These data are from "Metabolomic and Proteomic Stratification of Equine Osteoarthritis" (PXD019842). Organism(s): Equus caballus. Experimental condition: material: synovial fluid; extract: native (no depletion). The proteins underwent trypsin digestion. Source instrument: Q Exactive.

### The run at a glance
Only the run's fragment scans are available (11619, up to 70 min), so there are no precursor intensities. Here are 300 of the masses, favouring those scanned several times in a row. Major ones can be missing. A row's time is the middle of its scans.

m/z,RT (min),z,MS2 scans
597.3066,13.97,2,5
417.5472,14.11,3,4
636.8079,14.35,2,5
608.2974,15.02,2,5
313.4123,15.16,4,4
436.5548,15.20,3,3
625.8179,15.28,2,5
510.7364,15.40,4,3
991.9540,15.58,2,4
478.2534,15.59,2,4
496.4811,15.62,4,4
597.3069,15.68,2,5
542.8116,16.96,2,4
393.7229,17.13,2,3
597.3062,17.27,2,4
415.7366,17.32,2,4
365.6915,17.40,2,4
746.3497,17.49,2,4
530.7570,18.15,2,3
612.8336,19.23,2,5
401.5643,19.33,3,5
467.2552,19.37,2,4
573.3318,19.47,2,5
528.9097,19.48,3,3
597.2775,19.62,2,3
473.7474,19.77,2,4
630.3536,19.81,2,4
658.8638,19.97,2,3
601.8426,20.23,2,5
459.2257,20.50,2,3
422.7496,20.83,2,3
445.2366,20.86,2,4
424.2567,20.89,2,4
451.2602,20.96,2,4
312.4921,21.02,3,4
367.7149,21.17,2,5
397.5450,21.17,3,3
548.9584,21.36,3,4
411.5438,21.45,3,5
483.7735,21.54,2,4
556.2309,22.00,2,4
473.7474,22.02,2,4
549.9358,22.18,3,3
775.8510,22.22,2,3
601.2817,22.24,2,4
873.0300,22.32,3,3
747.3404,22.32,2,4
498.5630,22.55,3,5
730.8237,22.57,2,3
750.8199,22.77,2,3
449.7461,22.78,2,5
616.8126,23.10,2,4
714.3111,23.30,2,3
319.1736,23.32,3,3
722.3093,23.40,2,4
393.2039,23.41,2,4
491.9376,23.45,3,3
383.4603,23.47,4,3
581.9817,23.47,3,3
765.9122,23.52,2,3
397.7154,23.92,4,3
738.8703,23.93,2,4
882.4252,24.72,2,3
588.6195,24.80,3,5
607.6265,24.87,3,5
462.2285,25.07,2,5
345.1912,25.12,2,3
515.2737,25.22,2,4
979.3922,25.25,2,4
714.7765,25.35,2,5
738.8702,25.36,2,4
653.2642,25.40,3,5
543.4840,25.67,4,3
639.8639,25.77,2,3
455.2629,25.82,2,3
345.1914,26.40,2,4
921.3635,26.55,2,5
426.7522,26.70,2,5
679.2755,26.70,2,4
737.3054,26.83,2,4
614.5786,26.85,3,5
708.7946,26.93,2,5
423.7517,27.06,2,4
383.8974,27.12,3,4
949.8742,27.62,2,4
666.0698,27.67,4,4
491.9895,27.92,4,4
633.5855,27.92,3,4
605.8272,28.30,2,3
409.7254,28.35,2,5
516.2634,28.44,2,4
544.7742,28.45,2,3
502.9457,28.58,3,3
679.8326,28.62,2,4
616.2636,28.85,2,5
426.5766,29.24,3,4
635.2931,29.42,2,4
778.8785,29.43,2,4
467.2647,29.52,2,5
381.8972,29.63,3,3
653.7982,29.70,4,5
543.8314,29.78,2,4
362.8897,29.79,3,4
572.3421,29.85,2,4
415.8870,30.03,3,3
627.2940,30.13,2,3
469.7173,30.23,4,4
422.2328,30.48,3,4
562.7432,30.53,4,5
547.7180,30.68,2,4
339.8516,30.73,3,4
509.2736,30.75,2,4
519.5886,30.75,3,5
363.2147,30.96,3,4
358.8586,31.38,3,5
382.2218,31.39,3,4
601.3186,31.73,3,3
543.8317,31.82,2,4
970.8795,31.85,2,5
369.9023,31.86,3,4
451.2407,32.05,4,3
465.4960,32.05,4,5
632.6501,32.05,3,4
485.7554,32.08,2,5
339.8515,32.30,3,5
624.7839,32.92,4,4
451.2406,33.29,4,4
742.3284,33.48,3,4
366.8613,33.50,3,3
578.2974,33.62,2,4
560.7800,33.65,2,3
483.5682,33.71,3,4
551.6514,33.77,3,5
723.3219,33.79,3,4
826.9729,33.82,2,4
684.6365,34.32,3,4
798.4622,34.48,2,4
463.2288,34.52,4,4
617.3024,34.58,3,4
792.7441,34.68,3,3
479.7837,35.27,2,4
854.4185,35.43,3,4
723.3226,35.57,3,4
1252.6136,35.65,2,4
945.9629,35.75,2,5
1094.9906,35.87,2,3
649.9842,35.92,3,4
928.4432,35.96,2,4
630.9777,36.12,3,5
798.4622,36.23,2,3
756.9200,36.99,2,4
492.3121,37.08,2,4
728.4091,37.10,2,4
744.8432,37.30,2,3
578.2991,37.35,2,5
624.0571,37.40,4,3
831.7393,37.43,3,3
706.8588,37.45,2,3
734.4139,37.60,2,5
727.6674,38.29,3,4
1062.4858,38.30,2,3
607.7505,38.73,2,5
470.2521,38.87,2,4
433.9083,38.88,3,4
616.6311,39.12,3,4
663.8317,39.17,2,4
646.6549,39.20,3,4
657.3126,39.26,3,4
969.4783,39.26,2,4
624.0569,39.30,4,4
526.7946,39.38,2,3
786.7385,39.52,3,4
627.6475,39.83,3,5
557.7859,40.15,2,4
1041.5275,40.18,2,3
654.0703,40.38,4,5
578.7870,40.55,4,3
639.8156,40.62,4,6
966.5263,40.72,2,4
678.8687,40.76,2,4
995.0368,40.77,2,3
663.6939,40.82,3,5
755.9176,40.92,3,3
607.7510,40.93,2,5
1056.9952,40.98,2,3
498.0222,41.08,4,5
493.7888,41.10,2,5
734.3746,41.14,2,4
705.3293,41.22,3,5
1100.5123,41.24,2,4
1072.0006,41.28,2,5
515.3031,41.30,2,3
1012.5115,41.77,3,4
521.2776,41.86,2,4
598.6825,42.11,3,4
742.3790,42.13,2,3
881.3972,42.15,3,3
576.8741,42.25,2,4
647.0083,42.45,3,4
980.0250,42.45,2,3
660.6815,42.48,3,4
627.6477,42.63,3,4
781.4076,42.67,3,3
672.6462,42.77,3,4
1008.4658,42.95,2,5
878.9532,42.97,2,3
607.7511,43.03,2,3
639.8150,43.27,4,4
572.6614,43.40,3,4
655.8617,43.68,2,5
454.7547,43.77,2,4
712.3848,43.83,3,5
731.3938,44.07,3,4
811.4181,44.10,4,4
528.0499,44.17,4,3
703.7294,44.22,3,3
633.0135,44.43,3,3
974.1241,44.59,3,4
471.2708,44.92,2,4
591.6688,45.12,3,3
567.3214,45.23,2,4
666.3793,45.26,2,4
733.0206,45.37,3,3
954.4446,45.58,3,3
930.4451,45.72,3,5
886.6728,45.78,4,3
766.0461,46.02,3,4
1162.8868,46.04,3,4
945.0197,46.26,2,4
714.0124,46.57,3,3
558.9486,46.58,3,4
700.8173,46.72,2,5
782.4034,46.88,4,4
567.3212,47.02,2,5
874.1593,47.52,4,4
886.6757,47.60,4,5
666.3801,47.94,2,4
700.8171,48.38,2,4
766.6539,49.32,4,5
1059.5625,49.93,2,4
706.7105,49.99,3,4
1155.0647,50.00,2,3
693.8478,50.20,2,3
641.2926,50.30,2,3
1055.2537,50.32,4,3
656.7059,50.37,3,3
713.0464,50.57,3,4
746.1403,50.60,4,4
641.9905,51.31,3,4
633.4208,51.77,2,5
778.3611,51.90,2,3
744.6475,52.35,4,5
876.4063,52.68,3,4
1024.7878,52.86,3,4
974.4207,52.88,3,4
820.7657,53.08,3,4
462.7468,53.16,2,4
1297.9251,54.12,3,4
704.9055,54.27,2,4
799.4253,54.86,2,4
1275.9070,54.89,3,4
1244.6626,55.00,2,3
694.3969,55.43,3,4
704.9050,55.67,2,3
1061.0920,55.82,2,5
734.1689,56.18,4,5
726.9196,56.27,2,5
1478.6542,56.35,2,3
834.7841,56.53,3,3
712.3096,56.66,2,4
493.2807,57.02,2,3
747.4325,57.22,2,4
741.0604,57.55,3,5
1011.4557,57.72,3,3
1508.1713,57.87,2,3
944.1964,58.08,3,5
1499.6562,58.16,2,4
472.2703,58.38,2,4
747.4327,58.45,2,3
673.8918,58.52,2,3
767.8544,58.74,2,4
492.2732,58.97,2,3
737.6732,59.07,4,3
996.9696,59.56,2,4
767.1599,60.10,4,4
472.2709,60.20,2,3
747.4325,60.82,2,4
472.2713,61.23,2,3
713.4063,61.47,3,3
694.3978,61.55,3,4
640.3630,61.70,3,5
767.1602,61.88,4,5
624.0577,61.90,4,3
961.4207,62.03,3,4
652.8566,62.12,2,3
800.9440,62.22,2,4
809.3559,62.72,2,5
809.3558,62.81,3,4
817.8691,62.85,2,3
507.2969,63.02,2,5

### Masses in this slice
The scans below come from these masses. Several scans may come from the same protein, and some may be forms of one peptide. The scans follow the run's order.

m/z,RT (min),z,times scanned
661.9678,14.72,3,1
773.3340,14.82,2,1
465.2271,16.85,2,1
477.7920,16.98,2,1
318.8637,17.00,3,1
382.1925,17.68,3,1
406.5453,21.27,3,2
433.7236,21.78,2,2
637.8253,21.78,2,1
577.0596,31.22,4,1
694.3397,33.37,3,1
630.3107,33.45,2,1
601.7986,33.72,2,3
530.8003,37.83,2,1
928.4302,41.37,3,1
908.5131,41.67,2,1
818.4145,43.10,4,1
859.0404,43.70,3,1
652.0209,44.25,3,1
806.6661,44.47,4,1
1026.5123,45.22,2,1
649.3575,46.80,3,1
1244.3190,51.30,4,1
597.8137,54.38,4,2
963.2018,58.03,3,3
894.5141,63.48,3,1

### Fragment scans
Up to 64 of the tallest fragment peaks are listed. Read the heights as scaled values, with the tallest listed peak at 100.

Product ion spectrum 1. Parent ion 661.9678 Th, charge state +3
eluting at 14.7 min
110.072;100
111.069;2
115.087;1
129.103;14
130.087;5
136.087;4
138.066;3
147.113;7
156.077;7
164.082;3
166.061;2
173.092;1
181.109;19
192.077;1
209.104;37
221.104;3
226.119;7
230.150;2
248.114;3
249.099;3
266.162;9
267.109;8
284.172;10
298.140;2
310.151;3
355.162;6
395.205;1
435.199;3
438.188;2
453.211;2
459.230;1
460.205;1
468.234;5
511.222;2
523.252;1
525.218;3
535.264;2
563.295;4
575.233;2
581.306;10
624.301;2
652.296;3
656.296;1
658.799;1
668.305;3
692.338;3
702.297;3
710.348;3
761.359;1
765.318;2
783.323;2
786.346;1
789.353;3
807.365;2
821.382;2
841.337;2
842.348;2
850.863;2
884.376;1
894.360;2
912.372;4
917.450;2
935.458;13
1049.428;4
Matched peaks: 147.113: y(1) +K | 284.172: y(2) +H | 581.306: y(5) +PAE | 710.348: y(6) +E | 935.458: y(8) +PQ | 468.234: y(8) 2+ | 658.799: y(11) 2+ +N(+0.98)EH | 209.104: b(2) +HA | 310.151: b(3) +T | 668.305: b(6) +KDD | 783.323: b(7) +N(+0.98) | 912.372: b(8) +E | 1049.428: b(9) +H | 525.218: b(9) 2+ | 702.297: b(12) 2+ +PQE | 786.346: b(14) 2+ +PA | 850.863: b(15) 2+ +E | 129.103: y(1)-H2O | 130.087: y(1)-NH3 | 266.162: y(2)-H2O | 395.205: y(3)-H2O | 563.295: y(5)-H2O | 692.338: y(6)-H2O | 821.382: y(7)-NH3 | 917.450: y(8)-H2O | 459.230: y(8)-H2O 2+ | 535.264: b(5)-H2O | 765.318: b(7)-H2O | 894.360: b(8)-H2O | 842.348: b(15)-NH3 2+ | 181.109: a(2) | 884.376: a(8) | 656.296: precursor-NH3 3+ | 173.092: internal AT | 226.119: internal PQ | 230.150: internal TK | 249.099: internal EH-H2O | 267.109: internal EH | 298.140: internal EPA | 355.162: internal PQE | 435.199: internal PAEH | 460.205: internal TKDD | 523.252: internal PQEPA | 652.296: internal PQEPAE | 110.072: Imm-H
What it could be:
#1 HATKDDN(+0.98)EHPQEPAEHK 99%
Source protein: Serpin family A member 1 (SERPINA1, A0A5F5PRE7)

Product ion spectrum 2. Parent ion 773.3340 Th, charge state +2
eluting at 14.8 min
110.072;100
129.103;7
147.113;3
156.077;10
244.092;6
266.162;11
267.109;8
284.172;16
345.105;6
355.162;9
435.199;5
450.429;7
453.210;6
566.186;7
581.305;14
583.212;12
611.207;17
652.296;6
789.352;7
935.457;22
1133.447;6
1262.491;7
Against scan 1, this peptide measures about 438.23 Da lighter. Shared peaks include that scan's y(1), y(2), y(5) and y(8). Moved by the same mass: that scan's b(7) to 345.105 (b(3) here), b(9) to 611.207 (b(5) here).
Matched peaks: 147.113: y(1) +K | 284.172: y(2) +H | 581.305: y(5) +PAE | 935.457: y(8) +PQE | 345.105: b(3) +DDN | 611.207: b(5) +EH | 1133.447: b(10) | 1262.491: b(11) +E | 129.103: y(1)-H2O | 266.162: y(2)-H2O | 583.212: a(5) | 244.092: internal NE | 267.109: internal EH | 355.162: internal PQE | 435.199: internal PAEH | 652.296: internal PQEPAE | 110.072: Imm-H
What it could be:
#1 DDNEHPQEPAEHK 99%
Source protein: Serpin family A member 1 (SERPINA1, A0A5F5PRE7)

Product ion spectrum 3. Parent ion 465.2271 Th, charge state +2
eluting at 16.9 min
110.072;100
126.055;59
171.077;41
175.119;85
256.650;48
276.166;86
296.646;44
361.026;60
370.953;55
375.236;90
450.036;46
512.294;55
Matched peaks: 175.119: y(1) +R | 276.166: y(2) +T | 375.236: y(3) +V | 512.294: y(4) +H | 256.650: y(4) 2+ | 110.072: Imm-H
What it could be:
#1 ESSNHVTR 99%
Source protein: Alpha-2-macroglobulin (A2M, F6RI47)

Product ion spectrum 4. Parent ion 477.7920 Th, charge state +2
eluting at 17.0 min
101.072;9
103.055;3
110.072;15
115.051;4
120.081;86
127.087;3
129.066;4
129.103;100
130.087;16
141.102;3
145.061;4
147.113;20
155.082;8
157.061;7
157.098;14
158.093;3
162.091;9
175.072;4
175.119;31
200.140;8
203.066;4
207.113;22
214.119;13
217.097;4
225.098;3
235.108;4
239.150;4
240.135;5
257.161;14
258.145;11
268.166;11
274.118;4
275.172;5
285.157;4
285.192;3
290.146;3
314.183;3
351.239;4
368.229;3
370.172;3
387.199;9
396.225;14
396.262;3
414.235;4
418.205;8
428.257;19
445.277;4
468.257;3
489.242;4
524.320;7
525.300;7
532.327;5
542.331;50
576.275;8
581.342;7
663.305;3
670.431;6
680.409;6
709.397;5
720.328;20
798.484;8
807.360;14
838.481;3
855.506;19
Matched peaks: 147.113: y(1) +K | 275.172: y(2) +Q | 445.277: y(4) +GL | 542.331: y(5) +P | 670.431: y(6) +K | 798.484: y(8) +GA | 855.506: y(9) +G | 428.257: y(9) 2+ | 157.098: b(2) +VG | 214.119: b(3) +G | 285.157: b(4) +A | 680.409: b(8) | 130.087: y(1)-NH3 | 257.161: y(2)-H2O | 258.145: y(2)-NH3 | 525.300: y(5)-NH3 | 838.481: y(9)-NH3 | 396.225: b(5)-NH3 | 129.103: a(2) | 115.051: internal GG | 127.087: internal PG-CO | 129.066: internal GA | 155.082: internal PG | 200.140: internal AK | 268.166: internal PGL | 314.183: internal GGAK | 396.262: internal KPGL | 101.072: Imm-Q
What it could be:
#1 VGGAKPGLQK 99%
Source protein: Carbonic anhydrase (CA2, F6YS25)

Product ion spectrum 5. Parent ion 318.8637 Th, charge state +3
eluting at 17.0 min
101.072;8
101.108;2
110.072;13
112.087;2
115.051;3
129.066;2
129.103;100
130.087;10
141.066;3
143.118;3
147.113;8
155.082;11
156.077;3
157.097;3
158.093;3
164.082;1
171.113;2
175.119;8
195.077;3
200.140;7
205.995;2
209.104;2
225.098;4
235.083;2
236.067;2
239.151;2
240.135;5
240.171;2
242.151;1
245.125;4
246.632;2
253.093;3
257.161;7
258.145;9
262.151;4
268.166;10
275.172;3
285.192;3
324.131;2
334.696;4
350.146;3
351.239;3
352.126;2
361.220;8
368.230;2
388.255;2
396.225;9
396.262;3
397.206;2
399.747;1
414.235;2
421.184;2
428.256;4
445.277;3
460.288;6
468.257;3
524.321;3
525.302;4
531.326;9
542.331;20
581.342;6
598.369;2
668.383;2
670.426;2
The same neutral mass as scan 4, at another charge and at about the same time. The peaks in common include scan 4's b(2), y(1), y(2), y(4), y(5), y(6) and y(9) 2+.
Matched peaks: 147.113: y(1) +K | 275.172: y(2) +Q | 388.255: y(3) +L | 445.277: y(4) +G | 542.331: y(5) +P | 670.426: y(6) +K | 399.747: y(8) 2+ +GA | 428.256: y(9) 2+ +G | 157.097: b(2) +VG | 130.087: y(1)-NH3 | 257.161: y(2)-H2O | 258.145: y(2)-NH3 | 525.302: y(5)-NH3 | 396.225: b(5)-NH3 | 129.103: a(2) | 115.051: internal GG | 129.066: internal GA | 143.118: internal GL-CO | 155.082: internal PG | 171.113: internal GL | 200.140: internal AK | 242.151: internal LQ | 268.166: internal PGL | 396.262: internal KPGL | 101.072: Imm-Q | 101.108: Imm-K
What it could be:
#1 VGGAKPGLQK 99%
Source protein: Carbonic anhydrase (CA2, F6YS25)
Apparently also in the isolation window: APNHAVVSR, charge 3, m/z 317.51; its peaks: 175.119: y(1) | 262.151: y(2) | 361.220: y(3) | 460.288: y(4) | 531.326: y(5) | 668.383: y(6)

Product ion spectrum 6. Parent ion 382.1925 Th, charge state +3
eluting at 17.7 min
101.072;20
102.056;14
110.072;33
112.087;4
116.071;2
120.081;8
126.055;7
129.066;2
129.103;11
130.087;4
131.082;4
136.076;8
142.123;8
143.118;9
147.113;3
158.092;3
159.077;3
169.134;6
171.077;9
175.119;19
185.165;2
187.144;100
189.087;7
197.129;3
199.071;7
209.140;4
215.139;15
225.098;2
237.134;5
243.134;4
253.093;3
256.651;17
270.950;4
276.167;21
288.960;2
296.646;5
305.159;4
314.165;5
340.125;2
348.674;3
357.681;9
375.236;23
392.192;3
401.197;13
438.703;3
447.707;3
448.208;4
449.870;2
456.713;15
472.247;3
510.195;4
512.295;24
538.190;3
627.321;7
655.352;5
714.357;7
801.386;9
Relative to scan 3, the neutral mass is about 215.12 Da heavier. Shared peaks include scan 3's y(1), y(2), y(3), y(4) and y(4) 2+.
Matched peaks: 175.119: y(1) +R | 276.167: y(2) +T | 375.236: y(3) +V | 512.295: y(4) +H | 256.651: y(4) 2+ | 627.321: y(5) +N(+0.98) | 314.165: y(5) 2+ | 714.357: y(6) +S | 357.681: y(6) 2+ | 801.386: y(7) +S | 401.197: y(7) 2+ | 215.139: b(2) +TL | 158.092: y(1)-NH3 | 305.159: y(5)-H2O 2+ | 348.674: y(6)-H2O 2+ | 392.192: y(7)-H2O 2+ | 456.713: y(8)-H2O 2+ | 197.129: b(2)-H2O | 187.144: a(2) | 209.140: internal HV-CO | 225.098: internal N(+0.98)H-CO | 237.134: internal HV | 243.134: internal LE | 253.093: internal N(+0.98)H | 340.125: internal SN(+0.98)H | 102.056: Imm-E | 110.072: Imm-H | 112.087: Imm-R-NH3
What it could be:
#1 TLESSN(+0.98)HVTR 99%
Source protein: Alpha-2-macroglobulin (A2M, F6RI47)

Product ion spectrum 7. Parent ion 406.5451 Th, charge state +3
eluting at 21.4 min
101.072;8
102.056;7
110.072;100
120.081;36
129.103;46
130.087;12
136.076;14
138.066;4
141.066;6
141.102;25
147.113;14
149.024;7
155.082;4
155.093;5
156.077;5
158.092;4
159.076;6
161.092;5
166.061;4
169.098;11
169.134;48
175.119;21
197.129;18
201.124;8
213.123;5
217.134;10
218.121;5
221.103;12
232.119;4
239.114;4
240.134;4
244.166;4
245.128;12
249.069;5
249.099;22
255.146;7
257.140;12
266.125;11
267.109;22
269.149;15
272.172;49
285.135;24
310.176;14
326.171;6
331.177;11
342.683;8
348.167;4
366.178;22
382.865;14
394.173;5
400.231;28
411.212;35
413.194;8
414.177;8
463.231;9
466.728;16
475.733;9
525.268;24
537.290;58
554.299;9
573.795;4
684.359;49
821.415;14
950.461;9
Matched peaks: 175.119: y(1) +R | 272.172: y(2) +P | 400.231: y(3) +Q | 537.290: y(4) +H | 269.149: y(4) 2+ | 684.359: y(5) +F | 342.683: y(5) 2+ | 821.415: y(6) +H | 411.212: y(6) 2+ | 950.461: y(7) +E | 475.733: y(7) 2+ | 525.268: y(8) 2+ +V | 573.795: y(9) 2+ +P | 382.865: y(9) 3+ | 169.098: b(2) +AP | 158.092: y(1)-NH3 | 255.146: y(2)-NH3 | 466.728: y(7)-H2O 2+ | 141.102: a(2) | 169.134: internal PV-CO | 197.129: internal PV | 239.114: internal EH-CO | 249.099: internal EH-H2O | 257.140: internal HF-CO | 266.125: internal HQ | 267.109: internal EH | 285.135: internal HF | 326.171: internal PVE | 348.167: internal VEH-H2O | 366.178: internal VEH | 413.194: internal FHQ | 414.177: internal EHF | 463.231: internal PVEH | 101.072: Imm-Q | 102.056: Imm-E | 110.072: Imm-H | 120.081: Imm-F
What it could be:
#1 APVEHFHQPR 99%
Source protein: Alpha-2-macroglobulin (A2M, F6RI47)

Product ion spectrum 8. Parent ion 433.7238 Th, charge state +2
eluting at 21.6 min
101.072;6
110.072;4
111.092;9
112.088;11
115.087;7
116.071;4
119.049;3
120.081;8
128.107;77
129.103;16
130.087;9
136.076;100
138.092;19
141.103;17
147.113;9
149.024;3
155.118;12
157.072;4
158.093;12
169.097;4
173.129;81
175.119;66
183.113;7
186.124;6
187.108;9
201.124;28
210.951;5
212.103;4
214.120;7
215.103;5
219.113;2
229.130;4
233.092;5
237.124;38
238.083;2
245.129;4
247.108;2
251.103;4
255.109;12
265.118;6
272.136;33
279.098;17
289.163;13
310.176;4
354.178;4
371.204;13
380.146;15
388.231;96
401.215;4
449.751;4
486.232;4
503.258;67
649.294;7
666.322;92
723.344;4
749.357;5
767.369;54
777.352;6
Matched peaks: 175.119: y(1) +R | 289.163: y(2) +N | 388.231: y(3) +V | 503.258: y(4) +D | 666.322: y(5) +Y | 767.369: y(6) +T | 201.124: b(2) +VT | 158.093: y(1)-NH3 | 272.136: y(2)-NH3 | 371.204: y(3)-NH3 | 486.232: y(4)-NH3 | 649.294: y(5)-NH3 | 749.357: y(6)-H2O | 183.113: b(2)-H2O | 173.129: a(2) | 186.124: internal VN-CO | 187.108: internal DV-CO | 214.120: internal VN | 215.103: internal DV | 237.124: internal TY-CO | 247.108: internal TY-H2O | 251.103: internal YD-CO | 265.118: internal TY | 279.098: internal YD | 380.146: internal TYD | 112.088: Imm-R-NH3 | 136.076: Imm-Y
What it could be:
#1 VTYDVNR 99%
Source protein: Inter-alpha-trypsin inhibitor heavy chain H1 (ITIH1, A0A9L0S1S1)

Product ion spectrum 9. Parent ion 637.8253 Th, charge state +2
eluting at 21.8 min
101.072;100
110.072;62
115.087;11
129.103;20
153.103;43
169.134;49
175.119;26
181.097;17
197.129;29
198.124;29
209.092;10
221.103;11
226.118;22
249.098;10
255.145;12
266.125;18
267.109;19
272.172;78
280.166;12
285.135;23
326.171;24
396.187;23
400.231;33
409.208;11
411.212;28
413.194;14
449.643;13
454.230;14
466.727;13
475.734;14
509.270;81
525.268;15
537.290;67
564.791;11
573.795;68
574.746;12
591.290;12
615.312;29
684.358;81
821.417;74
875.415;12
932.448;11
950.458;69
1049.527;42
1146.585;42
Relative to scan 7, this peptide measures about 57.02 Da heavier. Shared peaks include scan 7's y(4), y(5), y(6), y(6) 2+, y(7), y(7) 2+, y(8) 2+ and y(9) 2+. Moved by the same mass: that scan's b(2) to 226.118.
Matched peaks: 175.119: y(1) +R | 272.172: y(2) +P | 400.231: y(3) +Q | 537.290: y(4) +H | 684.358: y(5) +F | 821.417: y(6) +H | 411.212: y(6) 2+ | 950.458: y(7) +E | 475.734: y(7) 2+ | 1049.527: y(8) +V | 525.268: y(8) 2+ | 1146.585: y(9) +P | 573.795: y(9) 2+ | 226.118: b(2) +(+57.02)-AP | 454.230: b(4) +VE | 591.290: b(5) +H | 875.415: b(7) +FH | 255.145: y(2)-NH3 | 932.448: y(7)-H2O | 466.727: y(7)-H2O 2+ | 564.791: y(9)-H2O 2+ | 101.072: a(1) | 198.124: a(2) | 169.134: internal PV-CO | 197.129: internal PV | 249.098: internal EH-H2O | 266.125: internal HQ | 267.109: internal EH | 285.135: internal HF | 326.171: internal PVE | 413.194: internal FHQ | 110.072: Imm-H
What it could be:
#1 (+57.02)-APVEHFHQPR 90%
Source protein: Alpha-2-macroglobulin (A2M, F6RI47)

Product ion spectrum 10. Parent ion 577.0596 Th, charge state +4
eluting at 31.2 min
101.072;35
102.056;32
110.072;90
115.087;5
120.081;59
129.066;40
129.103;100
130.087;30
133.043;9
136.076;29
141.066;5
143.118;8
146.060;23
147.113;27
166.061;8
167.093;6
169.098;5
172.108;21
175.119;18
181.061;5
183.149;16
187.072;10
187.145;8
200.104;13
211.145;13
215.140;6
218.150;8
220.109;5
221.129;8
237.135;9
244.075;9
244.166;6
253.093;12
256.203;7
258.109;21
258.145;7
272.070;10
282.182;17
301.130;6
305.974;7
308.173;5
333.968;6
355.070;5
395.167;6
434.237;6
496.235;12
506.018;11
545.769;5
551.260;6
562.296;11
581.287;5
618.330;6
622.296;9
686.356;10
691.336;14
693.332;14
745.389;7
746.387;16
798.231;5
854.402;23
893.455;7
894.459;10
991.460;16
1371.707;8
Matched peaks: 175.119: y(1) +R | 434.237: y(4) +ATS | 562.296: y(5) +Q | 691.336: y(6) +E | 854.402: y(7) +Y | 991.460: y(8) +H | 496.235: y(8) 2+ | 545.769: y(9) 2+ +V | 581.287: y(10) 2+ +A | 1371.707: y(12) +PL | 686.356: y(12) 2+ | 129.066: b(1) +(+57.02)-A | 200.104: b(2) +A | 551.260: b(5) +VHD | 622.296: b(6) +A | 693.332: b(7) +A | 101.072: a(1) | 172.108: a(2) | 258.109: internal DAA | 282.182: internal PLA | 308.173: internal AVH | 395.167: internal HDAA | 102.056: Imm-E | 110.072: Imm-H | 136.076: Imm-Y
What it could be:
#1 (+57.02)-AAVHDAALKPLAVHYEQATSR 70%
#2 another sequence or form 30%
Source protein: Carbonic anhydrase (CA2, F6YS25), if the peptide is right

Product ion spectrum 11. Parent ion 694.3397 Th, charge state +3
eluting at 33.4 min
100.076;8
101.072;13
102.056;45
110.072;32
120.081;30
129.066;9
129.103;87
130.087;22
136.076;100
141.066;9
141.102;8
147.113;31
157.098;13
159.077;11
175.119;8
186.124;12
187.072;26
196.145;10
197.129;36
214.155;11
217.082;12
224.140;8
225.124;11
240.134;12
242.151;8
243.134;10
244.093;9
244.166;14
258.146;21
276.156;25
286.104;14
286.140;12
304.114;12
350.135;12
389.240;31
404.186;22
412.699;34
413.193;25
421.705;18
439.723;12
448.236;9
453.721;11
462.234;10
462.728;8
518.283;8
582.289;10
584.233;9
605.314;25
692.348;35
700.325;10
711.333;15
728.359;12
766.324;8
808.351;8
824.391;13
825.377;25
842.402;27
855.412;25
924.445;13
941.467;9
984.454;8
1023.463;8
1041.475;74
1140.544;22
Matched peaks: 147.113: y(1) +K | 276.156: y(2) +E | 389.240: y(3) +L | 518.283: y(4) +E | 605.314: y(5) +S | 692.348: y(6) +S | 855.412: y(7) +Y | 984.454: y(8) +E | 1041.475: y(9) +G | 1140.544: y(10) +V | 242.151: b(2) +QL | 728.359: b(6) | 842.402: b(7) +N | 421.705: b(7) 2+ | 941.467: b(8) +V | 129.103: y(1)-H2O | 130.087: y(1)-NH3 | 258.146: y(2)-H2O | 1023.463: y(9)-H2O | 224.140: b(2)-H2O | 225.124: b(2)-NH3 | 582.289: b(5)-NH3 | 711.333: b(6)-NH3 | 824.391: b(7)-H2O | 825.377: b(7)-NH3 | 412.699: b(7)-H2O 2+ | 413.193: b(7)-NH3 2+ | 924.445: b(8)-NH3 | 462.234: b(8)-H2O 2+ | 462.728: b(8)-NH3 2+ | 101.072: a(1) | 214.155: a(2) | 157.098: internal VG | 159.077: internal GE-CO | 187.072: internal GE | 217.082: internal SE | 243.134: internal EL | 244.093: internal NE | 286.104: internal SSE-H2O | 286.140: internal VGE | 304.114: internal SSE | 350.135: internal GEY | 102.056: Imm-E | 136.076: Imm-Y
What it could be:
#1 QLKDNENVVGEYSSELEK 99%
Source protein: Fibrinogen beta chain (FGB, F6PH38)

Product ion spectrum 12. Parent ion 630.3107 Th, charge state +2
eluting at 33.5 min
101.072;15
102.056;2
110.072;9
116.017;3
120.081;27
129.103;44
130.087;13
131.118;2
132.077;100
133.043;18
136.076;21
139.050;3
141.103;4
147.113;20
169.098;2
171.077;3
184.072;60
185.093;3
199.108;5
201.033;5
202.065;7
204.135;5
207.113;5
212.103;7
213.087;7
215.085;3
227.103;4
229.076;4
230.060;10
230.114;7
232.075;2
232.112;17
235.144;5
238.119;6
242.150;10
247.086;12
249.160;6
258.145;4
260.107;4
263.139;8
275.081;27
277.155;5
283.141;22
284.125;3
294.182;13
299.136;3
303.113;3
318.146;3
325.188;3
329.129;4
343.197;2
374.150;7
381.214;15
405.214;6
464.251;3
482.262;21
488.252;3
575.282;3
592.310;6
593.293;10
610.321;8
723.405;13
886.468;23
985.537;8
Matched peaks: 147.113: y(1) +K | 294.182: y(2) +F | 381.214: y(3) +S | 482.262: y(4) +T | 610.321: y(5) +Q | 723.405: y(6) +L | 886.468: y(7) +Y | 985.537: y(8) +V | 275.081: b(2) +(+57.02)-GC(+57.02) | 374.150: b(3) +V | 129.103: y(1)-H2O | 130.087: y(1)-NH3 | 277.155: y(2)-NH3 | 464.251: y(4)-H2O | 592.310: y(5)-H2O | 593.293: y(5)-NH3 | 247.086: a(2) | 325.188: internal LQT-H2O | 343.197: internal LQT | 405.214: internal YLQ | 101.072: Imm-Q | 120.081: Imm-F | 133.043: Imm-C(cam) | 136.076: Imm-Y
What it could be:
#1 (+57.02)-GC(+57.02)VYLQTSFK 90%
Source protein: Alpha-2-macroglobulin (A2M, F6RI47)

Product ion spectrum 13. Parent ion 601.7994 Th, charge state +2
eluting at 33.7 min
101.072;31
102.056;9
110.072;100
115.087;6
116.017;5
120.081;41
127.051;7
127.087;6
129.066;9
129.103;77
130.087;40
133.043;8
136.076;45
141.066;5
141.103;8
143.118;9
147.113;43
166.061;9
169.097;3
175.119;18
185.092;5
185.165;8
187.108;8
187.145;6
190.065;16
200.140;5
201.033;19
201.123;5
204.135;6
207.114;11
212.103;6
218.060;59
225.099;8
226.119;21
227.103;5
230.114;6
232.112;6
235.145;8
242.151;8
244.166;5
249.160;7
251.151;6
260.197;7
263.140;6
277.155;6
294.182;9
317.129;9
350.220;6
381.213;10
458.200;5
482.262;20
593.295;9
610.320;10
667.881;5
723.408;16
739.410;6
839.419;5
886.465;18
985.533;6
Relative to scan 12, this peptide measures about 57.02 Da lighter. Recurring here: scan 12's y(1), y(2), y(3), y(4), y(5), y(6), y(7) and y(8). Moved by the same mass: scan 12's b(2) to 218.060, b(3) to 317.129.
Matched peaks: 147.113: y(1) +K | 294.182: y(2) +F | 381.213: y(3) +S | 482.262: y(4) +T | 610.320: y(5) +Q | 723.408: y(6) +L | 886.465: y(7) +Y | 985.533: y(8) +V | 218.060: b(2) +GC(+57.02) | 317.129: b(3) +V | 129.103: y(1)-H2O | 130.087: y(1)-NH3 | 277.155: y(2)-NH3 | 190.065: a(2) | 212.103: internal QT-H2O | 230.114: internal QT | 235.145: internal VY-CO | 242.151: internal LQ | 263.140: internal VY | 101.072: Imm-Q | 120.081: Imm-F | 133.043: Imm-C(cam) | 136.076: Imm-Y
What it could be:
#1 GC(+57.02)VYLQTSFK 99%
Source protein: Alpha-2-macroglobulin (A2M, F6RI47)

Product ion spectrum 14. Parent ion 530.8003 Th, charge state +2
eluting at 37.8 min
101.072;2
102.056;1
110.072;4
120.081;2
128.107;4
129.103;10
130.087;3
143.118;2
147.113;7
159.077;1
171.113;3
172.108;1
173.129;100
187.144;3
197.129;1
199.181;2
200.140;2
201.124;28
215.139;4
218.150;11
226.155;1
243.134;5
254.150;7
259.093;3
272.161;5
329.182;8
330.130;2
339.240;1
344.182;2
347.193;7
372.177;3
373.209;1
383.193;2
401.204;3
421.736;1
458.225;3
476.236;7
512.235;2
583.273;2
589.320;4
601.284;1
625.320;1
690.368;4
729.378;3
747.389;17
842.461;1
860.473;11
Matched peaks: 147.113: y(1) +K | 218.150: y(2) +A | 347.193: y(3) +E | 476.236: y(4) +E | 589.320: y(5) +L | 690.368: y(6) +T | 747.389: y(7) +G | 860.473: y(8) +L | 201.124: b(2) +SL | 129.103: y(1)-H2O | 130.087: y(1)-NH3 | 200.140: y(2)-H2O | 329.182: y(3)-H2O | 458.225: y(4)-H2O | 729.378: y(7)-H2O | 842.461: y(8)-H2O | 421.736: y(8)-H2O 2+ | 173.129: a(2) | 143.118: internal LG-CO | 159.077: internal GT | 171.113: internal LG | 187.144: internal TL-CO | 197.129: internal TL-H2O | 215.139: internal TL | 243.134: internal LE | 254.150: internal LGT-H2O | 259.093: internal EE | 272.161: internal LGT | 330.130: internal EEA | 344.182: internal TLE | 372.177: internal LEE | 401.204: internal GTLE | 102.056: Imm-E
What it could be:
#1 SLLGTLEEAK 99%
Source protein: Clusterin (CLU, Q29482)

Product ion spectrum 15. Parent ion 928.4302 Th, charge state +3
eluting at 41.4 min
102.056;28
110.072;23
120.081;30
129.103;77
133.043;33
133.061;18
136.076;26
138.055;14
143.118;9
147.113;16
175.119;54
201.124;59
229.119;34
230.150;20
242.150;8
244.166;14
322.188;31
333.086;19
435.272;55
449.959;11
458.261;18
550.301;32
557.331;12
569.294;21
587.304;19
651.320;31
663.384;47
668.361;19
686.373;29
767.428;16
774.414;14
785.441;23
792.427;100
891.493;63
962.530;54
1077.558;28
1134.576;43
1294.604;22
Matched peaks: 175.119: y(1) +R | 322.188: y(2) +F | 435.272: y(3) +L | 550.301: y(4) +D | 663.384: y(5) +L | 792.427: y(6) +E | 891.493: y(7) +V | 962.530: y(8) +A | 1077.558: y(9) +D | 1134.576: y(10) +G | 1294.604: y(11) +C(+57.02) | 229.119: b(2) +EV | 458.261: b(4) +TK | 587.304: b(5) +E | 686.373: b(6) +V | 785.441: b(7) +V | 774.414: y(6)-H2O | 569.294: b(5)-H2O | 668.361: b(6)-H2O | 767.428: b(7)-H2O | 102.056: a(1) | 201.124: a(2) | 230.150: internal TK | 333.086: internal DC(+57.02)G | 120.081: Imm-F | 133.043: Imm-C(cam)
What it could be:
#1 EVTKEVVNSEDGSDC(+57.02)GDAVELDLFR 99%
Source protein: Fibrinogen alpha chain (FGA, A0A3Q2HTG2)

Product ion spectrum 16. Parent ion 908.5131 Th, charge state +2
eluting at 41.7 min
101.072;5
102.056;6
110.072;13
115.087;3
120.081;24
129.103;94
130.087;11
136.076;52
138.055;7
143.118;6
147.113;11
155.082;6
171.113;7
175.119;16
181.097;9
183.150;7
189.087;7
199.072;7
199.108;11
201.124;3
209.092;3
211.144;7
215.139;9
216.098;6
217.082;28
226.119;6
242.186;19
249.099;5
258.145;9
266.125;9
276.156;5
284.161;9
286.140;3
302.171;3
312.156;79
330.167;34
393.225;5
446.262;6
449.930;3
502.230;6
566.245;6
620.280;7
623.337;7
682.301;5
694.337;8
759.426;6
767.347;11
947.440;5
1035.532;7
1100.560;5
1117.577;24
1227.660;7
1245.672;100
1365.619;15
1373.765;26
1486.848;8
Matched peaks: 147.113: y(1) +K | 276.156: y(2) +E | 446.262: y(4) +GL | 694.337: y(6) +PE(+21.98) | 1035.532: y(9) +LVE | 1245.672: y(11) +PL | 623.337: y(11) 2+ | 1373.765: y(12) +K | 1486.848: y(13) +I | 217.082: b(2) +DT | 330.167: b(3) +I | 129.103: y(1)-H2O | 130.087: y(1)-NH3 | 258.145: y(2)-H2O | 1227.660: y(11)-H2O | 199.072: b(2)-H2O | 312.156: b(3)-H2O | 189.087: a(2) | 302.171: a(3) | 143.118: internal GL-CO | 171.113: internal GL | 183.150: internal PL-CO | 211.144: internal PL | 215.139: internal TI | 242.186: internal IK | 102.056: Imm-E
What it could be:
#1 DTIIKPLLVEPEGLEK and a sodium ion in place of a proton (+21.982 Da), position not fixed by the fragments 90%
Source protein: Alpha-2-macroglobulin (A2M, F6RI47)

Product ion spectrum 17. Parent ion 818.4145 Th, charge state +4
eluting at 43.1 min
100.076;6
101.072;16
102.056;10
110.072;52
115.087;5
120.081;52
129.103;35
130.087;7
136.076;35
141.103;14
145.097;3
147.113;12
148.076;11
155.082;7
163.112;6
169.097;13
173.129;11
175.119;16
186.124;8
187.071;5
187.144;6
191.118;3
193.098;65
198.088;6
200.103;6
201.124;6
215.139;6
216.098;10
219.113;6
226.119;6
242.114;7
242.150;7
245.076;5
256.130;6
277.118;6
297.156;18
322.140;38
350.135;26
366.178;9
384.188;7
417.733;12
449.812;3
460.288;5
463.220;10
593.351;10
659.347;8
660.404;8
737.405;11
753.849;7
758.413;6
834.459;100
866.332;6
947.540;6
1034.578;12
Matched peaks: 175.119: y(1) +R | 593.351: y(5) | 737.405: y(7) +GS | 834.459: y(8) +P | 417.733: y(8) 2+ | 947.540: y(9) +L | 1034.578: y(10) +S | 350.135: b(2) +(+57.02)-YE | 463.220: b(3) +I | 866.332: b(6) +ENC(+57.02) | 753.849: b(12) 2+ | 193.098: a(1) | 322.140: a(2) | 141.103: internal PA-CO | 155.082: internal PG | 169.097: internal PA | 173.129: internal LS-CO | 198.088: internal QS-H2O | 200.103: internal AQ | 201.124: internal LS | 216.098: internal QS | 242.114: internal PGS | 256.130: internal SPA | 297.156: internal PAQ | 384.188: internal SPAQ | 101.072: Imm-Q | 102.056: Imm-E | 110.072: Imm-H | 120.081: Imm-F | 136.076: Imm-Y
What it could be:
#1 (+57.02)-YEIENC(+57.02)LANKVDLSFSPAQSLPGSPAHLR 25%
#2 YE(+57.02)IENC(+57.02)LANKVDLSFSPAQSLPGSPAHLR 15%
#3 another sequence or form 60%
Positional isomers that this scan does not fully resolve.
Source protein: Alpha-2-macroglobulin (A2M, F6RI47), if the peptide is right

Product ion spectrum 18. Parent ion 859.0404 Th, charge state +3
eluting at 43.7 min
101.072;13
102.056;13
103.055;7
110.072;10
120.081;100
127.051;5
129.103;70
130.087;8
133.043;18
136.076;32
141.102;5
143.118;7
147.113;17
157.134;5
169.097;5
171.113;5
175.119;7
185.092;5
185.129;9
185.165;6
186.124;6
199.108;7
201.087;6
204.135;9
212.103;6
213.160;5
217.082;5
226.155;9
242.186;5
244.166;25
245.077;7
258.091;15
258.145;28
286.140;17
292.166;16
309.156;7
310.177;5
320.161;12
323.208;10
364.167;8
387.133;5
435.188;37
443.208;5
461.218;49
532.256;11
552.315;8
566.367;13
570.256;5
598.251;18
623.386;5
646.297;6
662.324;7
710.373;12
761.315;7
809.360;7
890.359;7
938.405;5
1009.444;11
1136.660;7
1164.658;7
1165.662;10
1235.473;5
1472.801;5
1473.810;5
Matched peaks: 147.113: y(1) +K | 204.135: y(2) +G | 364.167: y(3) +C(+57.02) | 461.218: y(4) +P | 532.256: y(5) +A | 646.297: y(6) +N | 809.360: y(7) +Y | 938.405: y(8) +E | 1009.444: y(9) +A | 320.161: b(2) +(+57.02)-VY | 435.188: b(3) +D | 598.251: b(4) +Y | 761.315: b(5) +Y | 890.359: b(6) +E | 1235.473: b(9) +TDE | 130.087: y(1)-NH3 | 186.124: y(2)-H2O | 443.208: y(4)-H2O | 129.103: a(1) | 292.166: a(2) | 570.256: a(4) | 141.102: internal AP-CO | 157.134: internal AI-CO | 169.097: internal AP | 185.129: internal AI | 201.087: internal AE | 217.082: internal TD | 245.077: internal DE | 258.091: internal PC(+57.02) | 102.056: Imm-E | 120.081: Imm-F | 133.043: Imm-C(cam) | 136.076: Imm-Y
What it could be:
#1 (+57.02)-VYDYYETDEFAIAEYNAPC(+57.02)GK 75%
#2 another sequence or form 25%
Source protein: Alpha-2-macroglobulin (A2M, F6RI47), if the peptide is right

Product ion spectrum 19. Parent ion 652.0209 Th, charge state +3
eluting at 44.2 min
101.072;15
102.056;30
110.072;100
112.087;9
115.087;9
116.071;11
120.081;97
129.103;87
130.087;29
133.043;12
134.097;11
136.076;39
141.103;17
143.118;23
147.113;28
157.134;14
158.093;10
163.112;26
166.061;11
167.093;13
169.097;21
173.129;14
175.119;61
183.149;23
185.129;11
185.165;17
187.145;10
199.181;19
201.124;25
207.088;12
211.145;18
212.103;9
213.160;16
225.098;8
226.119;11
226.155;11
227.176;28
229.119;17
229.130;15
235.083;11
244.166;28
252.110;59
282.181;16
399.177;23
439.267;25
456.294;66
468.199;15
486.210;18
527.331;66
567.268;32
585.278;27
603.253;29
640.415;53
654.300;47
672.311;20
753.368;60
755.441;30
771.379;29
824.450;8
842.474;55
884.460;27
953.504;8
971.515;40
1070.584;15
Matched peaks: 175.119: y(1) +R | 456.294: y(4) +PIA | 527.331: y(5) +A | 640.415: y(6) +I | 755.441: y(7) +D | 842.474: y(8) +S | 971.515: y(9) +E | 1070.584: y(10) +V | 252.110: b(2) +(+57.02)-GH | 399.177: b(3) +F | 486.210: b(4) +S | 585.278: b(5) +V | 672.311: b(6) +S | 771.379: b(7) +V | 884.460: b(8) +L | 158.093: y(1)-NH3 | 229.130: y(2)-NH3 | 439.267: y(4)-NH3 | 953.504: y(9)-H2O | 468.199: b(4)-H2O | 567.268: b(5)-H2O | 654.300: b(6)-H2O | 753.368: b(7)-H2O | 141.103: internal AP-CO | 157.134: internal IA-CO | 169.097: internal AP | 183.149: internal PI-CO | 185.129: internal IA | 185.165: internal VL-CO | 201.124: internal VE-CO | 211.145: internal PI | 213.160: internal VL | 229.119: internal VE | 282.181: internal IAP | 102.056: Imm-E | 110.072: Imm-H | 112.087: Imm-R-NH3 | 120.081: Imm-F
What it could be:
#1 (+57.02)-GHFSVSVLVESDIAPIAR 70%
#2 another sequence or form 30%
Source protein: Alpha-2-macroglobulin (A2M, F6RI47), if the peptide is right

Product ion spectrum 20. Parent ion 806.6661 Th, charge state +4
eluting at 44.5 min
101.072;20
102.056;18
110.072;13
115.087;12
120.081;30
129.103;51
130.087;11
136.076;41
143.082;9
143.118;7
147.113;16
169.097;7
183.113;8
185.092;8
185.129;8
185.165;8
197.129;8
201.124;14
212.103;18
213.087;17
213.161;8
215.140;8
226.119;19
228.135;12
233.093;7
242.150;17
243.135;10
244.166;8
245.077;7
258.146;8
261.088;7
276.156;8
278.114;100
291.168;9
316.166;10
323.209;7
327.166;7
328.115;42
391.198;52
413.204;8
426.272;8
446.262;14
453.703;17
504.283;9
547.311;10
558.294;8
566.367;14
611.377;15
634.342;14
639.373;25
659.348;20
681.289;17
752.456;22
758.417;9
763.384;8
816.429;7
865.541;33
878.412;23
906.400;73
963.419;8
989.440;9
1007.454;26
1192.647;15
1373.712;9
Matched peaks: 147.113: y(1) +K | 291.168: y(3) +GS | 681.289: y(6) +TC(+57.02)E | 906.400: y(8) +PQ | 453.703: y(8) 2+ | 278.114: b(2) +YN | 391.198: b(3) +I | 504.283: b(4) +L | 129.103: y(1)-H2O | 130.087: y(1)-NH3 | 261.088: b(2)-NH3 | 316.166: internal PFA | 327.166: internal PQT | 558.294: internal PFALE | 816.429: internal PEKEK(+57.02)F | 101.072: Imm-Q | 102.056: Imm-E | 120.081: Imm-F | 136.076: Imm-Y
What it could be:
#1 YNILPEKEK(+57.02)FPFALEVQTLPQTC(+57.02)EGSK 10%
#2 YNILPEK(+57.02)EKFPFALEVQTLPQTC(+57.02)EGSK 10%
#3 YNILPEKEKFPFALE(+57.02)VQTLPQTC(+57.02)EGSK 5%
#4 YNILPEKE(+57.02)KFPFALEVQTLPQTC(+57.02)EGSK 5%
#5 another sequence or form 70%
Positional isomers that this scan does not fully resolve.
Source protein: Alpha-2-macroglobulin (A2M, F6RI47), if the peptide is right

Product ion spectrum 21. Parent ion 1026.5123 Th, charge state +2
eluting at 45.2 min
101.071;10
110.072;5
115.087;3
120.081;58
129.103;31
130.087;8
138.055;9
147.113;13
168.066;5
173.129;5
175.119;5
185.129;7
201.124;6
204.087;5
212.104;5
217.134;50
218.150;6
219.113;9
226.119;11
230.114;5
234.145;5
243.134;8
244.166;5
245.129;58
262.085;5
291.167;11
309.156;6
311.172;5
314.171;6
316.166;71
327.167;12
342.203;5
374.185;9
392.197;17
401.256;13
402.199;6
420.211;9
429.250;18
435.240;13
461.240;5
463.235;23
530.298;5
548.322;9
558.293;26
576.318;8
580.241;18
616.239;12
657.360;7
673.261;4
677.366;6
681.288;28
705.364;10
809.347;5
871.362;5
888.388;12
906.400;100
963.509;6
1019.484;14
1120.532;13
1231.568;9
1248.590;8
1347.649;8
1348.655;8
Matched peaks: 147.113: y(1) +K | 234.145: y(2) +S | 291.167: y(3) +G | 420.211: y(4) +E | 580.241: y(5) +C(+57.02) | 681.288: y(6) +T | 809.347: y(7) +Q | 906.400: y(8) +P | 1019.484: y(9) +L | 1120.532: y(10) +T | 1248.590: y(11) +Q | 1347.649: y(12) +V | 245.129: b(2) +FP | 392.197: b(3) +F | 463.235: b(4) +A | 576.318: b(5) +L | 705.364: b(6) +E | 129.103: y(1)-H2O | 130.087: y(1)-NH3 | 402.199: y(4)-H2O | 888.388: y(8)-H2O | 1231.568: y(11)-NH3 | 374.185: b(3)-H2O | 217.134: a(2) | 435.240: a(4) | 548.322: a(5) | 677.366: a(6) | 185.129: internal AL | 212.104: internal QT-H2O | 219.113: internal FA | 226.119: internal PQ | 230.114: internal QT | 243.134: internal LE | 262.085: internal TC(+57.02) | 309.156: internal PQT-H2O | 314.171: internal ALE | 316.166: internal PFA | 327.167: internal PQT | 342.203: internal LEV | 429.250: internal PFAL | 461.240: internal FALE | 558.293: internal PFALE | 616.239: internal PQTC(+57.02)E | 657.360: internal PFALEV | 673.261: internal PQTC(+57.02)EG | 101.071: Imm-Q | 120.081: Imm-F | 1348.655: y(12) M+1
What it could be:
#1 FPFALEVQTLPQTC(+57.02)EGSK 99%
Source protein: Alpha-2-macroglobulin (A2M, F6RI47)

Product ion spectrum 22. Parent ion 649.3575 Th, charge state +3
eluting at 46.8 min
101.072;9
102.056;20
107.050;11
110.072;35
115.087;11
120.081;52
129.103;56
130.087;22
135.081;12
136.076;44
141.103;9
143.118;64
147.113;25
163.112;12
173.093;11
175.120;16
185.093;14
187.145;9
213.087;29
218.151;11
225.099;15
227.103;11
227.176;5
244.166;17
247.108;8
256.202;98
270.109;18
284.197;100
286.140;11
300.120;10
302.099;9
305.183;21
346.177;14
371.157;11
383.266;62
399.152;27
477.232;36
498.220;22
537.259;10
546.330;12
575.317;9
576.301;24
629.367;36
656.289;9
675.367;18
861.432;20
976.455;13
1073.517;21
Matched peaks: 147.113: y(1) +K | 218.151: y(2) +A | 305.183: y(3) +S | 477.232: y(5) +GD | 576.301: y(6) +V | 675.367: y(7) +V | 861.432: y(9) +GE | 976.455: y(10) +D | 1073.517: y(11) +P | 537.259: y(11) 2+ | 284.197: b(2) +(+57.02)-LL | 383.266: b(3) +V | 546.330: b(4) +Y | 129.103: y(1)-H2O | 130.087: y(1)-NH3 | 629.367: b(5)-H2O | 143.118: a(1) | 256.202: a(2) | 185.093: internal PD-CO | 213.087: internal PD | 227.176: internal IL | 270.109: internal PDG | 286.140: internal GEV | 302.099: internal DGE | 399.152: internal PDGE | 498.220: internal PDGEV | 102.056: Imm-E | 136.076: Imm-Y
What it could be:
#1 (+57.02)-LLVYTILPDGEVVGDSAK 70%
#2 another sequence or form 30%
Source protein: Alpha-2-macroglobulin (A2M, F6RI47), if the peptide is right

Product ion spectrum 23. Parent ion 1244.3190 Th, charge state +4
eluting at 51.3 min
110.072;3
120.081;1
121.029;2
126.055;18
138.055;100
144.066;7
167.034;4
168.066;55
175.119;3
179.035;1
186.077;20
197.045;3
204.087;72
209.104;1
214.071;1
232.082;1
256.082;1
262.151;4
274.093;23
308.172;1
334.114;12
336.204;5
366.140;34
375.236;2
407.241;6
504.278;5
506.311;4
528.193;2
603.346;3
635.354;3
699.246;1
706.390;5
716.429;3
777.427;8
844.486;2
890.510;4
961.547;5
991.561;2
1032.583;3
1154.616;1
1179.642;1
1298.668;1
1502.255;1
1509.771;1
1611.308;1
Matched peaks: 175.119: y(1) +R | 262.151: y(2) +S | 375.236: y(3) +I | 504.278: y(4) +E | 603.346: y(5) +V | 716.429: y(6) +L | 844.486: y(7) +Q | 991.561: y(8) +F | 1154.616: y(9) +Y | 1298.668: y(11) +GS | 336.204: b(3) +VVH | 407.241: b(4) +A | 506.311: b(5) +V | 635.354: b(6) +E | 706.390: b(7) +A | 777.427: b(8) +A | 890.510: b(9) +L | 961.547: b(10) +A | 1032.583: b(11) +A | 1179.642: b(12) +F | 138.055: HexNAc fragment | 144.066: HexNAc fragment | 168.066: HexNAc-2H2O | 186.077: HexNAc-H2O | 204.087: HexNAc | 366.140: HexHexNAc | 528.193: Hex2HexNAc | 1509.771: Y0 2+ | 1611.308: Y1 2+ | 209.104: internal HA | 308.172: internal VHA | 110.072: Imm-H | 120.081: Imm-F
What it could be:
#1 VVHAVEAALAAFNAQNNGSYFQLVEISR plus an N-glycan near 1956 Da; its composition is open 90%
Source protein: Alpha-2-HS-glycoprotein (AHSG, A0A5F5Q0V8)

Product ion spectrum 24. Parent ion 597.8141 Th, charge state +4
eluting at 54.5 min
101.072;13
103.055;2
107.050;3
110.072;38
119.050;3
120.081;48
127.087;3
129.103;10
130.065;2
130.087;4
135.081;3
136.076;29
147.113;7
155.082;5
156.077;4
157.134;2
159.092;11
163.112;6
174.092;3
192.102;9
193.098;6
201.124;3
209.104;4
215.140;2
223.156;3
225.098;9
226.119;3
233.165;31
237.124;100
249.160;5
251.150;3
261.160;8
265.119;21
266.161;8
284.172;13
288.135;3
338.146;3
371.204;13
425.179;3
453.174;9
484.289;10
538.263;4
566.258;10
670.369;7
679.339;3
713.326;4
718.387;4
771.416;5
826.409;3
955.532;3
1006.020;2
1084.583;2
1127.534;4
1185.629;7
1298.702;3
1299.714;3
Matched peaks: 147.113: y(1) +K | 284.172: y(2) +H | 371.204: y(3) +S | 484.289: y(4) +L | 670.369: y(5) +W | 771.416: y(6) +T | 955.532: y(8) +AL | 1084.583: y(9) +E | 1185.629: y(10) +T | 1298.702: y(11) +I | 718.387: y(12) 2+ +H | 1006.020: y(17) 2+ | 265.119: b(2) +TY | 129.103: y(1)-H2O | 130.087: y(1)-NH3 | 266.161: y(2)-H2O | 237.124: a(2) | 201.124: internal LS | 209.104: internal AH | 215.140: internal IT | 223.156: internal HI-CO | 225.098: internal SH | 233.165: internal IF-CO | 251.150: internal HI | 261.160: internal IF | 288.135: internal TW | 338.146: internal EAH | 453.174: internal DEAH | 110.072: Imm-H | 120.081: Imm-F | 136.076: Imm-Y | 159.092: Imm-W | 1299.714: y(11) M+1
What it could be:
#1 TYIFIDEAHITEALTWLSHK 99%
Source protein: Alpha-2-macroglobulin (A2M, F6RI47)

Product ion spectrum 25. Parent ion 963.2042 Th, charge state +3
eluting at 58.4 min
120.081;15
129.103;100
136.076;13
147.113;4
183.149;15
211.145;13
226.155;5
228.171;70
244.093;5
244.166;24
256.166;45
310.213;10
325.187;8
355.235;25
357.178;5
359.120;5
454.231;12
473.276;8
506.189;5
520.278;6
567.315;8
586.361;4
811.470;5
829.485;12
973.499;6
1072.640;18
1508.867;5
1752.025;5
Matched peaks: 147.113: y(1) +K | 244.166: y(2) +P | 1072.640: y(9) | 1752.025: y(15) | 256.166: b(2) +(+57.02)-VV | 355.235: b(3) +V | 973.499: b(8) | 226.155: y(2)-H2O | 129.103: a(1) | 228.171: a(2) | 183.149: internal PL-CO | 211.145: internal PL | 244.093: internal EN | 310.213: internal PLV | 325.187: internal PLN | 357.178: internal LNE | 359.120: internal DEN | 454.231: internal PLNE | 473.276: internal PLVY | 506.189: internal DENF | 520.278: internal YIKD | 567.315: internal PLNEL | 586.361: internal PLVYI | 120.081: Imm-F | 136.076: Imm-Y
What it could be:
#1 (+57.02)-VVVLDENFYPLNELIPLVYIKDPK 40%
#2 another sequence or form 60%
Source protein: Alpha-2-macroglobulin (A2M, F6RI47), if the peptide is right

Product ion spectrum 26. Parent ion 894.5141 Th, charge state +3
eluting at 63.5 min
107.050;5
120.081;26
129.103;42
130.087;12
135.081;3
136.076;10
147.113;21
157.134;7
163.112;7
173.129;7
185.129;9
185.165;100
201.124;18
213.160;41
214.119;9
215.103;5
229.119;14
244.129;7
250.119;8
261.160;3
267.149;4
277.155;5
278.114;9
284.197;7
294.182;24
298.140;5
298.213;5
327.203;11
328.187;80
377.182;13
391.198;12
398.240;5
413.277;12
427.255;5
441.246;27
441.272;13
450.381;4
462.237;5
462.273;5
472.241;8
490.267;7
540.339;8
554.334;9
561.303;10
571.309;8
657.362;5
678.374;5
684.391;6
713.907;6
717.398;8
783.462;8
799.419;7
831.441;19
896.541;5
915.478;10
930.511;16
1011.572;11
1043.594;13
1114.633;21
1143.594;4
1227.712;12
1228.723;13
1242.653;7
Matched peaks: 147.113: y(1) +K | 294.182: y(2) +F | 441.246: y(3) +F | 554.334: y(4) +I | 717.398: y(5) +Y | 831.441: y(6) +N | 930.511: y(7) +V | 1043.594: y(8) +L | 1114.633: y(9) +A | 1227.712: y(10) +L | 213.160: b(2) +IV | 328.187: b(3) +D | 441.272: b(4) +L | 540.339: b(5) +V | 783.462: b(7) +KD | 896.541: b(8) +L | 1011.572: b(9) +D | 678.374: b(12) 2+ +KDT | 129.103: y(1)-H2O | 130.087: y(1)-NH3 | 277.155: y(2)-NH3 | 185.165: a(2) | 413.277: a(4) | 157.134: internal LA-CO | 173.129: internal TV-CO | 185.129: internal LA | 201.124: internal TV | 214.119: internal VN | 215.103: internal VD | 229.119: internal DL | 244.129: internal KD | 250.119: internal NY-CO | 261.160: internal IF | 278.114: internal NY | 284.197: internal VLA | 298.213: internal LAL | 327.203: internal LVN | 377.182: internal VNY | 391.198: internal NYI | 398.240: internal ALVN | 427.255: internal VDLV | 472.241: internal KDLD | 490.267: internal LVNY | 120.081: Imm-F | 136.076: Imm-Y | 1228.723: y(10) M+1
What it could be:
#1 IVDLVKDLDKDTVLALVNYIFFK 99%
Source protein: Serpin family A member 1 (SERPINA1, A0A5F5PRE7)

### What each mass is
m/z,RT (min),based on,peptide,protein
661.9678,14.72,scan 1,HATKDDN(+0.98)EHPQEPAEHK,SERPINA1
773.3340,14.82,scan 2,DDNEHPQEPAEHK,SERPINA1
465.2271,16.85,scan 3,ESSNHVTR,A2M
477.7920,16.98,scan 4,VGGAKPGLQK,CA2
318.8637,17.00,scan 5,VGGAKPGLQK,CA2
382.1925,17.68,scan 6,TLESSN(+0.98)HVTR,A2M
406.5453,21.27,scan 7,APVEHFHQPR,A2M
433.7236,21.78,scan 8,VTYDVNR,ITIH1
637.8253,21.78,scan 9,(+57.02)-APVEHFHQPR,A2M
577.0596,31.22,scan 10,(+57.02)-AAVHDAALKPLAVHYEQATSR (uncertain),"CA2, if the peptide is right"
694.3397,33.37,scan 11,QLKDNENVVGEYSSELEK,FGB
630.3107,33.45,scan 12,(+57.02)-GC(+57.02)VYLQTSFK,A2M
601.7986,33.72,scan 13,GC(+57.02)VYLQTSFK,A2M
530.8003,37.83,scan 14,SLLGTLEEAK,CLU
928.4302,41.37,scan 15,EVTKEVVNSEDGSDC(+57.02)GDAVELDLFR,FGA
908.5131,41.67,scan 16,"DTIIKPLLVEPEGLEK plus a sodium ion in place of a proton (+21.982 Da), site not determined",A2M
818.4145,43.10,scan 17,(+57.02)-YEIENC(+57.02)LANKVDLSFSPAQSLPGSPAHLR (only a guess),"A2M, if the peptide is right"
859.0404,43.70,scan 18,(+57.02)-VYDYYETDEFAIAEYNAPC(+57.02)GK (uncertain),"A2M, if the peptide is right"
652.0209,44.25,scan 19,(+57.02)-GHFSVSVLVESDIAPIAR (uncertain),"A2M, if the peptide is right"
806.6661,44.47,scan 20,YNILPEKEK(+57.02)FPFALEVQTLPQTC(+57.02)EGSK (only a guess),"A2M, if the peptide is right"
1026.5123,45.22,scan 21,FPFALEVQTLPQTC(+57.02)EGSK,A2M
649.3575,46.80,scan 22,(+57.02)-LLVYTILPDGEVVGDSAK (uncertain),"A2M, if the peptide is right"
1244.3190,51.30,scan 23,VVHAVEAALAAFNAQNNGSYFQLVEISR plus an N-glycan near 1956 Da; its composition is open,AHSG
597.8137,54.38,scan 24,TYIFIDEAHITEALTWLSHK,A2M
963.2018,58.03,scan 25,(+57.02)-VVVLDENFYPLNELIPLVYIKDPK (only a guess),"A2M, if the peptide is right"
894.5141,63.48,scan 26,IVDLVKDLDKDTVLALVNYIFFK,SERPINA1

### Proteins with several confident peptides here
- Scans 1, 2 and 26: 3 peptides of Serpin family A member 1 (SERPINA1, A0A5F5PRE7). These scans cover residues 36-52 and 196-218 of its 462 residues.
- Scans 3, 6, 7, 9, 12, 13, 16, 21 and 24: 7 peptides of Alpha-2-macroglobulin (A2M, F6RI47). These scans cover residues 900-915, 1057-1076, 1194-1203, 1322-1331, 1341-1358 and 1400-1409 of its 1476 residues. Scans 17, 18, 19, 20, 22 and 25 may belong here too.